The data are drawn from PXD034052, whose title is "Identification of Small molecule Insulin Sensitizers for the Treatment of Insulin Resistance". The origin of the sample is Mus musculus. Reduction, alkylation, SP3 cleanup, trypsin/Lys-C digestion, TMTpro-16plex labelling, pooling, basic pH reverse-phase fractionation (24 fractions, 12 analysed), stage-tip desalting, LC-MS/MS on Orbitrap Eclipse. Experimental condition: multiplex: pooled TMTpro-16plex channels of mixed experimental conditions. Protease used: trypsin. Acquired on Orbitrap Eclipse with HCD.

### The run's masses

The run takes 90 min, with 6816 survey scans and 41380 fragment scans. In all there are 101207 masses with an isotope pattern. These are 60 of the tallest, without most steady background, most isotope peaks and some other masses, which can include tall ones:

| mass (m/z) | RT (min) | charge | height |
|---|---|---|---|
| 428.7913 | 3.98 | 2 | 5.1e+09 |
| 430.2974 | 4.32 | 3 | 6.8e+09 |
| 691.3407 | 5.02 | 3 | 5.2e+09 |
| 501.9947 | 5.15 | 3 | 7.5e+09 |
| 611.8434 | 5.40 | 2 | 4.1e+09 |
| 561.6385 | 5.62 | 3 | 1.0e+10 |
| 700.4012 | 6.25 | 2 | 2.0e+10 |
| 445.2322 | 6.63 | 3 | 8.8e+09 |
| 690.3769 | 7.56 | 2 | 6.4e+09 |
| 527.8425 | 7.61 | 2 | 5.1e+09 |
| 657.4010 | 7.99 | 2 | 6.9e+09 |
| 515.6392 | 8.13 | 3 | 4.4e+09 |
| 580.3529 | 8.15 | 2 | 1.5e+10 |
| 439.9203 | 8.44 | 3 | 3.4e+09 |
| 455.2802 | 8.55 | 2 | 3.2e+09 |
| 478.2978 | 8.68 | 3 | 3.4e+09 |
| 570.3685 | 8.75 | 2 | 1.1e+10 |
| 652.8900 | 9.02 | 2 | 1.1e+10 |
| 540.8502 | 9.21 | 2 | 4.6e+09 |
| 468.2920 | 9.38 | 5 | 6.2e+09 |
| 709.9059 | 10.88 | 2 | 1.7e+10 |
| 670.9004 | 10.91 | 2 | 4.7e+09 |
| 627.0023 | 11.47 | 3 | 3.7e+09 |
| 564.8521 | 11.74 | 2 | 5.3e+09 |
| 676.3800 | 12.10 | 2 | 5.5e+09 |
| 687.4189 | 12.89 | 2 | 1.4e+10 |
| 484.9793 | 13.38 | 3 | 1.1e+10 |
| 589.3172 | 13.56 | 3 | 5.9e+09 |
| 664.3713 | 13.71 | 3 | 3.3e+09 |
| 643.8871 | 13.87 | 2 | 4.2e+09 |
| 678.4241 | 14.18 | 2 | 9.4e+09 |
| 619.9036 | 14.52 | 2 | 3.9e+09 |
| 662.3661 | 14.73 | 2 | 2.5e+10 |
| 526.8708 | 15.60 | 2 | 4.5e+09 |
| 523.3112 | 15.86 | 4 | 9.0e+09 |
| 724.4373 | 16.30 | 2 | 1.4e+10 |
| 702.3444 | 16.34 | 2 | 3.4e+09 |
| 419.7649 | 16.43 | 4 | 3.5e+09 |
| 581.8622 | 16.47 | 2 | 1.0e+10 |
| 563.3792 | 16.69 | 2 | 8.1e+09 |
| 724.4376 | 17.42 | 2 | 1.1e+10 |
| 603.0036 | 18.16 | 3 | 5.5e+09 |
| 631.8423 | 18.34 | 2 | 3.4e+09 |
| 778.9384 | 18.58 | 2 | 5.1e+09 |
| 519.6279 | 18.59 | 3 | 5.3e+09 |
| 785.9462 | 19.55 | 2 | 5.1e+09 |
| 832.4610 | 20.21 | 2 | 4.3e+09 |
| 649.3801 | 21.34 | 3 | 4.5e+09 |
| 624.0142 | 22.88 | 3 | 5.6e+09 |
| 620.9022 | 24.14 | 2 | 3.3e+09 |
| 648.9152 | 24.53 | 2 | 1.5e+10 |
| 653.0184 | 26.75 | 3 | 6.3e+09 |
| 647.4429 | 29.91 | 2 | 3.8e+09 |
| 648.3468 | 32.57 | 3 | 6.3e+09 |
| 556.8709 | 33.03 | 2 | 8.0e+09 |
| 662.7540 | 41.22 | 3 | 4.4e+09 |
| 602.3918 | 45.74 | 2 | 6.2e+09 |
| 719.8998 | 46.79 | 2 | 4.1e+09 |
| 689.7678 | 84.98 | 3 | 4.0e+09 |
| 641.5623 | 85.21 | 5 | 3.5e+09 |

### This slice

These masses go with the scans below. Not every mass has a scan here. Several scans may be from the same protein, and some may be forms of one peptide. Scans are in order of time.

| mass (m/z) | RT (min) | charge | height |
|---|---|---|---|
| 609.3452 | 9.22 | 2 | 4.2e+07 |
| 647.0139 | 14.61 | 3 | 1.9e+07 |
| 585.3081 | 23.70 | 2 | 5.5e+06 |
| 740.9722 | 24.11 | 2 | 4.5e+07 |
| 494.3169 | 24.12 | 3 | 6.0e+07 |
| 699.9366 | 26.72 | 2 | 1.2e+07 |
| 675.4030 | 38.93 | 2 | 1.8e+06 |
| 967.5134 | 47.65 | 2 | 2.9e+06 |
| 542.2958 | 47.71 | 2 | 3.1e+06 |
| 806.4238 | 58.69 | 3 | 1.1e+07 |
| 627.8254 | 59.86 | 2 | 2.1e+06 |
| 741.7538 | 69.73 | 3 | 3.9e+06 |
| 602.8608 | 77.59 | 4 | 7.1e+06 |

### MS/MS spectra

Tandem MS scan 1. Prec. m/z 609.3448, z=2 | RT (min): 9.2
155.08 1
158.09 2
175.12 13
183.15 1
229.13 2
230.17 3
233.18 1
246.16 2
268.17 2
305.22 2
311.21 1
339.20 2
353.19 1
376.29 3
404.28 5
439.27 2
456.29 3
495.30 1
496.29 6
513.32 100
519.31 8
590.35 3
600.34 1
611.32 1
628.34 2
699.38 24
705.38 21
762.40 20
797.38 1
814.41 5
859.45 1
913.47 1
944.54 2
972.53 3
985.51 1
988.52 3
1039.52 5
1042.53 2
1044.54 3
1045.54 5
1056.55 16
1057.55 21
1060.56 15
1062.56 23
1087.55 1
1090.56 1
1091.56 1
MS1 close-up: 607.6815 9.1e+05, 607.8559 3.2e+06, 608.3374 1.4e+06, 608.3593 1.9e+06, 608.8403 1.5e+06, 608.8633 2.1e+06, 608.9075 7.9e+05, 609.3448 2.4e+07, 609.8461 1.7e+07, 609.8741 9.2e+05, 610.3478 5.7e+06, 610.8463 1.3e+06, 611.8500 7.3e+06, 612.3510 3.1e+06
Rank 1: (+304.21)-VDADGPLAR
Estimated confidence: confident, 99%
Protein: Disintegrin and metalloproteinase domain-containing protein 10 (Adam10, O35598)
Ion assignments:
155.08 int GP
158.09 y1-NH3
175.12 y1
229.13 y2-NH3
246.16 y2
268.17 int GPL
305.22 whole tag
339.20 int GPLA
376.29 a1
404.28 b1
439.27 y4-NH3
456.29 y4
496.29 y5-NH3
513.32 y5
519.31 b2
590.35 b3
600.34 p-H2O++
611.32 y6-NH3
628.34 y6
699.38 y7
705.38 b4
762.40 b5
797.38 y8-NH3
814.41 y8
859.45 b6
944.54 a7
972.53 b7

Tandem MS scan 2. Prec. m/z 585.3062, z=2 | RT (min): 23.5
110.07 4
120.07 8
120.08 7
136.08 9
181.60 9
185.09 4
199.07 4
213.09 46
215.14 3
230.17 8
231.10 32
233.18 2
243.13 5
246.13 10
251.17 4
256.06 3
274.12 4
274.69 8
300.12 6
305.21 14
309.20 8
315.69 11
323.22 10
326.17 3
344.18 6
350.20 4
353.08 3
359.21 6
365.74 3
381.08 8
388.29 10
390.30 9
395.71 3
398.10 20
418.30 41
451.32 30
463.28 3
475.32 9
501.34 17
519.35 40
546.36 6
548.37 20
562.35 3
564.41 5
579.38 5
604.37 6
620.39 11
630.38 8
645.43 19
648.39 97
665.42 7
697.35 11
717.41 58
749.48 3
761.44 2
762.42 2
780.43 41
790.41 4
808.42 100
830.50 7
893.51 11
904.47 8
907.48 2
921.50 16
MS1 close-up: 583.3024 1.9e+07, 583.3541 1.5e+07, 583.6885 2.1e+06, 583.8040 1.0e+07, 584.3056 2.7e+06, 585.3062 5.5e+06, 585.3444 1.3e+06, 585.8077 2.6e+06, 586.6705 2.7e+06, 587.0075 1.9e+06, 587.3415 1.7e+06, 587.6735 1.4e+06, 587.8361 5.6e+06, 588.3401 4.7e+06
Rank 1: (+304.21)-LTEC(+57.02)LET
Estimated confidence: confident, 99%
Protein: AP-2 complex subunit alpha-2 (Ap2a2, P17427)
Ion assignments:
120.07 y1
215.14 int LE-CO
231.10 y2-H2O
243.13 int LE
246.13 int C(+57.02)L-CO
274.12 int C(+57.02)L
305.21 whole tag
344.18 y3-H2O
390.30 a1
418.30 b1
501.34 b2-H2O
519.35 b2
620.39 a3
630.38 b3-H2O
648.39 b3
780.43 a4
790.41 b4-H2O
808.42 b4
893.51 a5
921.50 b5

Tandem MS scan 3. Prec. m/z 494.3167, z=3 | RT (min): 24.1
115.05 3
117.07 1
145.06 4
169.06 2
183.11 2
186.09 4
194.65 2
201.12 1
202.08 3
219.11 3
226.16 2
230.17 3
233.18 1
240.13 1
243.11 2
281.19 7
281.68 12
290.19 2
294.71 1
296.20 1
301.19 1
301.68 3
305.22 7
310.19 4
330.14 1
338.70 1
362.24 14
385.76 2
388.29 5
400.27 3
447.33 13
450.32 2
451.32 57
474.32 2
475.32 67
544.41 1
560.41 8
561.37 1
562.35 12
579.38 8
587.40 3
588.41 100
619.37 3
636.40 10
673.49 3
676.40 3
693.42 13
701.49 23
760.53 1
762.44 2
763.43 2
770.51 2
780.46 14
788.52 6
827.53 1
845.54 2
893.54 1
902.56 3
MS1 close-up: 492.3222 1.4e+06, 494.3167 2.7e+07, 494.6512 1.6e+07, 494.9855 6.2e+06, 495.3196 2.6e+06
Rank 1: (+304.21)-GILLSGGQK(+304.21)
Estimated confidence: confident, 99%
Protein: ATP-binding cassette sub-family B member 10, mitochondrial (Abcb10, Q9JI39)
Ion assignments:
115.05 int GG
117.07 int SG-CO
145.06 int SG
183.11 int LS-H2O
186.09 int GQ
201.12 int LS
202.08 int SGG
226.16 y1++
243.11 int GGQ
281.68 y2-NH3++
290.19 y2++
305.22 whole tag
310.19 y3-NH3++
330.14 int SGGQ
338.70 y4-NH3++
362.24 b1
447.33 a2
451.32 y1
475.32 b2
560.41 a3
561.37 y2-H2O
562.35 y2-NH3
579.38 y2
588.41 b3
619.37 y3-NH3
636.40 y3
673.49 a4
676.40 y4-NH3
693.42 y4
701.49 b4
760.53 a5
762.44 y5-H2O
763.43 y5-NH3
770.51 b5-H2O
780.46 y5
788.52 b5
827.53 b6-H2O
845.54 b6
893.54 y6
902.56 b7

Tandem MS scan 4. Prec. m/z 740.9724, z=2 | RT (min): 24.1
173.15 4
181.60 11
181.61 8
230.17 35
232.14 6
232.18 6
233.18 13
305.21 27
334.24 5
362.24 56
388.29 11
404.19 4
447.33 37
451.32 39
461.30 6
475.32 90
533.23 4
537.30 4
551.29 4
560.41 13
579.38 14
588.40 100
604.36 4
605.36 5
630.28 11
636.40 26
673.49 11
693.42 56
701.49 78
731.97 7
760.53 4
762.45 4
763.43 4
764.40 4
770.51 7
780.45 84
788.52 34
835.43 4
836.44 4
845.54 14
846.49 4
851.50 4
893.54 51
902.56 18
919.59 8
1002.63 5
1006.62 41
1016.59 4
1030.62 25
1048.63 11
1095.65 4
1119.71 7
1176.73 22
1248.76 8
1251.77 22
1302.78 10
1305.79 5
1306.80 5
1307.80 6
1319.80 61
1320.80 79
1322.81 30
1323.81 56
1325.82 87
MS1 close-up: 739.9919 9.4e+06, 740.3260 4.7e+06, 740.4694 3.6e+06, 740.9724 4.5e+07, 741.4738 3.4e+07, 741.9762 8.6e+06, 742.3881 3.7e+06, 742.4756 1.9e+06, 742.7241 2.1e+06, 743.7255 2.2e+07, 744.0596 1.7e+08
Same neutral mass as scan 3, at another charge and at about the same time. The peaks in common include scan 3's b6, b7, y1, y2, y3, y4, y5 and y6.
Rank 1: (+304.21)-GILLSGGQK(+304.21)
Estimated confidence: confident, 99%
Protein: ATP-binding cassette sub-family B member 10, mitochondrial (Abcb10, Q9JI39)
Ion assignments:
305.21 whole tag
334.24 a1
362.24 b1
447.33 a2
451.32 y1
475.32 b2
560.41 a3
579.38 y2
588.40 b3
636.40 y3
673.49 a4
693.42 y4
701.49 b4
731.97 p-H2O++
760.53 a5
762.45 y5-H2O
763.43 y5-NH3
770.51 b5-H2O
780.45 y5
788.52 b5
845.54 b6
893.54 y6
902.56 b7
1002.63 a8
1006.62 y7
1030.62 b8
1119.71 y8

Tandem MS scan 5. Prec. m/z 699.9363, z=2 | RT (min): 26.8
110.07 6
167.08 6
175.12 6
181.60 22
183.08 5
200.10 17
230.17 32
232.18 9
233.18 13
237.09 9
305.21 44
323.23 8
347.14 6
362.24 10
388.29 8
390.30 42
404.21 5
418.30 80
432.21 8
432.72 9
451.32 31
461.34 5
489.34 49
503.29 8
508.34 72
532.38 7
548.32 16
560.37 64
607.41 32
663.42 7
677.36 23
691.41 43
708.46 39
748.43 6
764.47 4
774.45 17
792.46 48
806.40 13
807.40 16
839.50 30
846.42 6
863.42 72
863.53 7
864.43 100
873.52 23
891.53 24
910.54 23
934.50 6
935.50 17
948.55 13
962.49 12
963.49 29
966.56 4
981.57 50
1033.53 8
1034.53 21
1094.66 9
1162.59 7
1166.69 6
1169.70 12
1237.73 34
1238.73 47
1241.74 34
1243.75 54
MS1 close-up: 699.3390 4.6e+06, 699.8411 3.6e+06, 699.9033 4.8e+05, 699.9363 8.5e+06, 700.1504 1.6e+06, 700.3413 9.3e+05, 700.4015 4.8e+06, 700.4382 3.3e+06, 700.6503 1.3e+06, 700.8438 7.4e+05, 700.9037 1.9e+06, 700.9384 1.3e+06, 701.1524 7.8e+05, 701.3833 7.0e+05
Rank 1: (+304.21)-IAAMTVGK(+304.21)
Estimated confidence: confident, 99%
Protein: AP-2 complex subunit beta (Ap2b1, Q9DBG3)
Ion assignments:
305.21 whole tag
390.30 a1
418.30 b1
451.32 y1
461.34 a2
489.34 b2
508.34 y2
532.38 a3
560.37 b3
607.41 y3
663.42 a4
691.41 b4
708.46 y4
764.47 a5
774.45 b5-H2O
792.46 b5
839.50 y5
863.53 a6
873.52 b6-H2O
891.53 b6
910.54 y6
948.55 b7
981.57 y7

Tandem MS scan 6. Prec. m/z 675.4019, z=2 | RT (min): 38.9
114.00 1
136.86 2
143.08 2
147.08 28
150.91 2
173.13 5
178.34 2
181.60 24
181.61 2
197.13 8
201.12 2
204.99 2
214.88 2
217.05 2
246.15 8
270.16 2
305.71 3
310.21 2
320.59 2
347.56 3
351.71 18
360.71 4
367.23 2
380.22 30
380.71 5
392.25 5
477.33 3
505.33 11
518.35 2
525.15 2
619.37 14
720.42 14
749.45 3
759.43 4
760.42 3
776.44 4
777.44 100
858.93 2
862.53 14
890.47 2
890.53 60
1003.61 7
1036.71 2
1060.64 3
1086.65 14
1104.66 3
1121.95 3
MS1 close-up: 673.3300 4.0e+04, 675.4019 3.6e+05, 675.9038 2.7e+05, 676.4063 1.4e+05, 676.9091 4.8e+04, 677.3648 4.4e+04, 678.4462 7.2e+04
Rank 1: (+304.21)-SLNTGIITVQ
Estimated confidence: confident, 99%
Protein: Disintegrin and metalloproteinase domain-containing protein 10 (Adam10, O35598)
Ion assignments:
147.08 y1
173.13 int TV-CO
201.12 int TV
246.15 y2
392.25 b1
477.33 a2
505.33 b2
619.37 b3
720.42 b4
749.45 a5
759.43 b5-H2O
760.42 b5-NH3
777.44 b5
862.53 a6
890.53 b6
1003.61 b7
1086.65 b8-H2O
1104.66 b8

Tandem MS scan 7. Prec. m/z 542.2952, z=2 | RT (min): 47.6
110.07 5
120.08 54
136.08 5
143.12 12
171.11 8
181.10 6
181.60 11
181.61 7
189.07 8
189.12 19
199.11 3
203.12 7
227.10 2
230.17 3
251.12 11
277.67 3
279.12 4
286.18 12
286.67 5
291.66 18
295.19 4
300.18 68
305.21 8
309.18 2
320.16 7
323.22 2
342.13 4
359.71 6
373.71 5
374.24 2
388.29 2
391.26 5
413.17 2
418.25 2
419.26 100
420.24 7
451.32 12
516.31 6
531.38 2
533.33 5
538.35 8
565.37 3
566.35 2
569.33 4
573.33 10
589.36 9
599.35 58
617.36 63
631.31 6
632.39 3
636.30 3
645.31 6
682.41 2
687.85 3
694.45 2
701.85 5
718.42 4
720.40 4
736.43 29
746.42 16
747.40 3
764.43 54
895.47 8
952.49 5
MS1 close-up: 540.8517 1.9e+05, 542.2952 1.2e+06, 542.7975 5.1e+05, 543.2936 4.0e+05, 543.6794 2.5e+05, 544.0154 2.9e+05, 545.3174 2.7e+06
Rank 1: (+304.21)-NPTFMGL
Estimated confidence: confident, 99%
Protein: AP-2 complex subunit alpha-2 (Ap2a2, P17427)
Ion assignments:
120.08 imm(F)
171.11 y2-H2O
181.10 int PT-H2O
189.07 int MG
189.12 y2
199.11 int PT
251.12 int FM-CO
279.12 int FM
305.21 whole tag
320.16 y3
391.26 a1
419.26 b1
516.31 b2
589.36 a3
599.35 b3-H2O
617.36 b3
736.43 a4
746.42 b4-H2O
747.40 b4-NH3
764.43 b4
895.47 b5
952.49 b6

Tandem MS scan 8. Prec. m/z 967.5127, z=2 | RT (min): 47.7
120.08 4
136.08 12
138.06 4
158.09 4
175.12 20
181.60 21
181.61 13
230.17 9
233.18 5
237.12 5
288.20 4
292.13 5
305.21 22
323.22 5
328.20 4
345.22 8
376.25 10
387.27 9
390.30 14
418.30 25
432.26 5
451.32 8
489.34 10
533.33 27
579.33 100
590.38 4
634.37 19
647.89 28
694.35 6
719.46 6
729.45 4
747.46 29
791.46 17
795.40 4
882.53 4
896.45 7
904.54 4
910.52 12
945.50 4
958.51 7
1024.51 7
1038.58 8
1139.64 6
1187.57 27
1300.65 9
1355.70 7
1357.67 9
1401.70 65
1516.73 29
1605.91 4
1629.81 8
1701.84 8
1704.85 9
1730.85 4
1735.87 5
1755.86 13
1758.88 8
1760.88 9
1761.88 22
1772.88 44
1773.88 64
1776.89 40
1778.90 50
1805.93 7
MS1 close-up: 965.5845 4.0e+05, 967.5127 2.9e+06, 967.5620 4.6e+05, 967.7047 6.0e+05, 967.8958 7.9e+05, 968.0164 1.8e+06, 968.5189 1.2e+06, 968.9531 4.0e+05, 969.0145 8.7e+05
Rank 1: (+304.21)-IDTIYQTTDFSGIR
Estimated confidence: confident, 99%
Protein: Disintegrin and metalloproteinase domain-containing protein 10 (Adam10, O35598)
Ion assignments:
120.08 imm(F)
136.08 imm(Y)
158.09 y1-NH3
175.12 y1
288.20 y2
292.13 int YQ
305.21 whole tag
328.20 y3-NH3
345.22 y3
390.30 a1
418.30 b1
432.26 y4
533.33 b2
579.33 y5
634.37 b3
694.35 y6
719.46 a4
729.45 b4-H2O
747.46 b4
795.40 y7
882.53 a5
896.45 y8
910.52 b5
958.51 p-H2O++
1024.51 y9
1038.58 b6
1187.57 y10
1300.65 y11
1355.70 b9
1401.70 y12
1516.73 y13
1629.81 b12-NH3

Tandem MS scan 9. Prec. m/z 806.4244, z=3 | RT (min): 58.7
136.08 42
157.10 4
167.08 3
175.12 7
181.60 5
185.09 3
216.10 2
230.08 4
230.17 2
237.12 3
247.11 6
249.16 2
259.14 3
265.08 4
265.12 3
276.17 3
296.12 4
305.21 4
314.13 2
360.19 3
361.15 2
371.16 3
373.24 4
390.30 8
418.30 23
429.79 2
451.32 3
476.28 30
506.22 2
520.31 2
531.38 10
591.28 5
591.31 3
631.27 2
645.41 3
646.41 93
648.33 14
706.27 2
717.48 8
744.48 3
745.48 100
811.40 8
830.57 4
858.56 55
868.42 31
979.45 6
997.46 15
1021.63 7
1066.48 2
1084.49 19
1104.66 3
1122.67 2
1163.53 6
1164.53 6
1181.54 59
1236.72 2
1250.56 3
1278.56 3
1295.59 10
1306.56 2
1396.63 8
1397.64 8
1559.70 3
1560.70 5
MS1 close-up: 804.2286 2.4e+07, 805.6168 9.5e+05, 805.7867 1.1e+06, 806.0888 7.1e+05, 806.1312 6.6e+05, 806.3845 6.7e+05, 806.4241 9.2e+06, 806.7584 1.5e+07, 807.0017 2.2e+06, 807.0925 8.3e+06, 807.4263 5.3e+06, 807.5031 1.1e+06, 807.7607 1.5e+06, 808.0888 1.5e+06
Rank 1: (+304.21)-IIDVIYTNPSEGYGDSLTR
Estimated confidence: confident, 99%
Protein: ATP-binding cassette sub-family B member 10, mitochondrial (Abcb10, Q9JI39)
Ion assignments:
136.08 imm(Y)
157.10 int PS-CO
167.08 int PS-H2O
175.12 y1
185.09 int PS
216.10 int TN
237.12 int YT-CO
247.11 int YT-H2O
259.14 y2-NH3
265.12 int YT
276.17 y2
296.12 int PSE-H2O
305.21 whole tag
314.13 int PSE
371.16 int PSEG
390.30 a1
418.30 b1
476.28 y4
531.38 b2
591.28 y11++
591.31 y5
646.41 b3
648.33 y6
717.48 a4
745.48 b4
811.40 y7
830.57 a5
858.56 b5
868.42 y8
979.45 y9-H2O
997.46 y9
1021.63 b6
1066.48 y10-H2O
1084.49 y10
1104.66 b7-H2O
1122.67 b7
1163.53 y11-H2O
1164.53 y11-H2O 13C
1181.54 y11
1236.72 b8
1278.56 y12-NH3
1295.59 y12
1396.63 y13
1397.64 y13 13C
1559.70 y14
1560.70 y14 13C

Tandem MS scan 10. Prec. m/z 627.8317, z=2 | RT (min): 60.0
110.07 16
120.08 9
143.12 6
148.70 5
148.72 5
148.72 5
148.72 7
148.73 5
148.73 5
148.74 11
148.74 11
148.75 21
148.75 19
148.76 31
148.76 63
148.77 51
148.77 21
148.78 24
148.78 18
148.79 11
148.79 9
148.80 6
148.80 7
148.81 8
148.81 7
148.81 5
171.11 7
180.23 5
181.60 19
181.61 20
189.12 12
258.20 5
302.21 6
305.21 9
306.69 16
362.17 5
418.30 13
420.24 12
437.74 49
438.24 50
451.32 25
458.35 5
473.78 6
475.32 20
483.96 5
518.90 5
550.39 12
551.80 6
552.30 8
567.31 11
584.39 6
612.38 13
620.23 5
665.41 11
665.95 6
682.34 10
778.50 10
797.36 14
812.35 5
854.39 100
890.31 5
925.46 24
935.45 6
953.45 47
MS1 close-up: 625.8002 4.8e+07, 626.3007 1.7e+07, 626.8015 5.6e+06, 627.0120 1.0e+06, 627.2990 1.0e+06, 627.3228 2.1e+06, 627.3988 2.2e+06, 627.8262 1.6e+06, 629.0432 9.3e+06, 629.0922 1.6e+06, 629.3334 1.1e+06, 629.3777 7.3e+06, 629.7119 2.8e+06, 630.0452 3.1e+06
Rank 1: (+304.21)-DFDDGVLGL
Estimated confidence: confident, 99%
Protein: Disintegrin and metalloproteinase domain-containing protein 10 (Adam10, O35598)
Ion assignments:
120.08 imm(F)
171.11 y2-H2O
189.12 y2
302.21 y3
305.21 whole tag
420.24 b1
567.31 b2
682.34 b3
797.36 b4
854.39 b5
925.46 a6
935.45 b6-H2O
953.45 b6

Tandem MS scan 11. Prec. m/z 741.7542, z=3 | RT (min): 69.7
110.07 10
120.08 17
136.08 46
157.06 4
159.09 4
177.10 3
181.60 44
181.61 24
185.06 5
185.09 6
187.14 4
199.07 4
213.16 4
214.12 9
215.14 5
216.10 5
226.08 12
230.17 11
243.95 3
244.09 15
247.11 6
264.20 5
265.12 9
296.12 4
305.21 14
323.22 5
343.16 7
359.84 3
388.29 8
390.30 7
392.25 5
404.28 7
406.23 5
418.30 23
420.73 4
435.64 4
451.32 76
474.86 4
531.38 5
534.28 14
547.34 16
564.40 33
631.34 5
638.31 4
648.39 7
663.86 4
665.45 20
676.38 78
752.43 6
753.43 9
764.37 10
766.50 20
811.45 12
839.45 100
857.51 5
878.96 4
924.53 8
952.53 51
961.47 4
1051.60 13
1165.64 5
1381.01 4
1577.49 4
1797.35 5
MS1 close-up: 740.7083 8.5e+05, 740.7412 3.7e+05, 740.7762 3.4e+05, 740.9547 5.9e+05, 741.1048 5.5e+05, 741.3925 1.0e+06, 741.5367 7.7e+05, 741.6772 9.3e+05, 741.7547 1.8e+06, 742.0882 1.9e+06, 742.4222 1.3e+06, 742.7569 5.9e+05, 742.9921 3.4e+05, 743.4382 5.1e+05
Rank 1: (+304.21)-LEEYIVNEYTTLK(+304.21)
Estimated confidence: confident, 99%
Protein: Serine protease FAM111A (Fam111a, Q9D2L9)
Ion assignments:
136.08 imm(Y)
187.14 int TL-CO
213.16 int IV
214.12 int VN
215.14 int TL
216.10 int NE-CO
226.08 int NE-H2O
244.09 int NE
247.11 int YT-H2O
265.12 int YT
305.21 whole tag
343.16 int VNE
390.30 a1
418.30 b1
451.32 y1
547.34 b2
564.40 y2
648.39 a3
665.45 y3
676.38 b3
766.50 y4
811.45 a4
839.45 b4
924.53 a5
952.53 b5
1051.60 b6
1165.64 b7

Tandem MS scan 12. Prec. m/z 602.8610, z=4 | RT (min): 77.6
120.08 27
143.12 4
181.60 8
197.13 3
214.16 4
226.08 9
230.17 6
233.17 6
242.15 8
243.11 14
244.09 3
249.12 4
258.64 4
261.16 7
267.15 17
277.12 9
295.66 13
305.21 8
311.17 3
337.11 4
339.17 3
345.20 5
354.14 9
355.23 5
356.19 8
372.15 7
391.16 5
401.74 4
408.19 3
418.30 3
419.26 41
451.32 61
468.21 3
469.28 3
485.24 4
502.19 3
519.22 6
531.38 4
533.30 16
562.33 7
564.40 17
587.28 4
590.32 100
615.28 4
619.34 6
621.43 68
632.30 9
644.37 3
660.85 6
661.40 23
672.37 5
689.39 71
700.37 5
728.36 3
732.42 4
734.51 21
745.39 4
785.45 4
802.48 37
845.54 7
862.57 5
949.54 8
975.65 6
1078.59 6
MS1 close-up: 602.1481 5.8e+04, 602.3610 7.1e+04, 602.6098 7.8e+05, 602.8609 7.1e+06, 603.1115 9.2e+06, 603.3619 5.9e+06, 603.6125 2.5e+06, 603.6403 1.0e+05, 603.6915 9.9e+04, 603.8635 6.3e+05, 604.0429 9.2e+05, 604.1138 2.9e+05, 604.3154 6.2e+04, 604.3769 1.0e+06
Rank 1: (+304.21)-NNGVLFENQLLQIGLK(+304.21)
Estimated confidence: confident, 99%
Protein: AP-2 complex subunit alpha-2 (Ap2a2, P17427)
Ion assignments:
120.08 imm(F)
214.16 int QL-CO
226.08 int EN-H2O
233.17 int LF-CO
242.15 int QL
243.11 int NQ
244.09 int EN
249.12 int FE-CO
261.16 int LF
277.12 int FE
305.21 whole tag
354.14 int ENQ-H2O
355.23 int QLL
356.19 int NQL
372.15 int ENQ
391.16 int FEN
419.26 b1
451.32 y1
469.28 int NQLL
485.24 int ENQL
519.22 int FENQ
533.30 b2
562.33 a3
564.40 y2
590.32 b3
621.43 y3
661.40 a4
672.37 b4-NH3
689.39 b4
734.51 y4
785.45 b5-NH3
802.48 b5
845.54 y5-NH3
862.57 y5
949.54 b6
975.65 y6
1078.59 b7

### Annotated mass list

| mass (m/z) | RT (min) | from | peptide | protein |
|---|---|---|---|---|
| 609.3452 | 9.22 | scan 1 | (+304.21)-VDADGPLAR | Adam10 |
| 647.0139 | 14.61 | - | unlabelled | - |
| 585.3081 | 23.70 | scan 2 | (+304.21)-LTEC(+57.02)LET | Ap2a2 |
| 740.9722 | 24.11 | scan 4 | (+304.21)-GILLSGGQK(+304.21) | Abcb10 |
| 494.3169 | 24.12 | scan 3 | (+304.21)-GILLSGGQK(+304.21) | Abcb10 |
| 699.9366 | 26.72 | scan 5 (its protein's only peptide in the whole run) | (+304.21)-IAAMTVGK(+304.21) | Ap2b1 (rests on one peptide) |
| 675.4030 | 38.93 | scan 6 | (+304.21)-SLNTGIITVQ | Adam10 |
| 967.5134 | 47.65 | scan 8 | (+304.21)-IDTIYQTTDFSGIR | Adam10 |
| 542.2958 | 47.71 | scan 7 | (+304.21)-NPTFMGL | Ap2a2 |
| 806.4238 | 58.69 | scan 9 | (+304.21)-IIDVIYTNPSEGYGDSLTR | Abcb10 |
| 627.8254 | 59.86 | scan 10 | (+304.21)-DFDDGVLGL | Adam10 |
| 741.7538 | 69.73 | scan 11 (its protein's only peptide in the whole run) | (+304.21)-LEEYIVNEYTTLK(+304.21) | Fam111a (rests on one peptide) |
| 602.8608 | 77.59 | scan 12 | (+304.21)-NNGVLFENQLLQIGLK(+304.21) | Ap2a2 |

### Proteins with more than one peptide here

- Scans 1, 6, 8 and 10: 4 peptides of Disintegrin and metalloproteinase domain-containing protein 10 (Adam10, O35598). These scans cover residues 254-267, 323-331, 358-367 and 649-657 of its 749 residues.
- Scans 2, 7 and 12: 3 peptides of AP-2 complex subunit alpha-2 (Ap2a2, P17427). These scans cover residues 124-130, 279-285 and 712-727 of its 938 residues.
- Scans 3, 4 and 9: 2 peptides of ATP-binding cassette sub-family B member 10, mitochondrial (Abcb10, Q9JI39). These scans cover residues 160-178 and 596-604 of its 715 residues.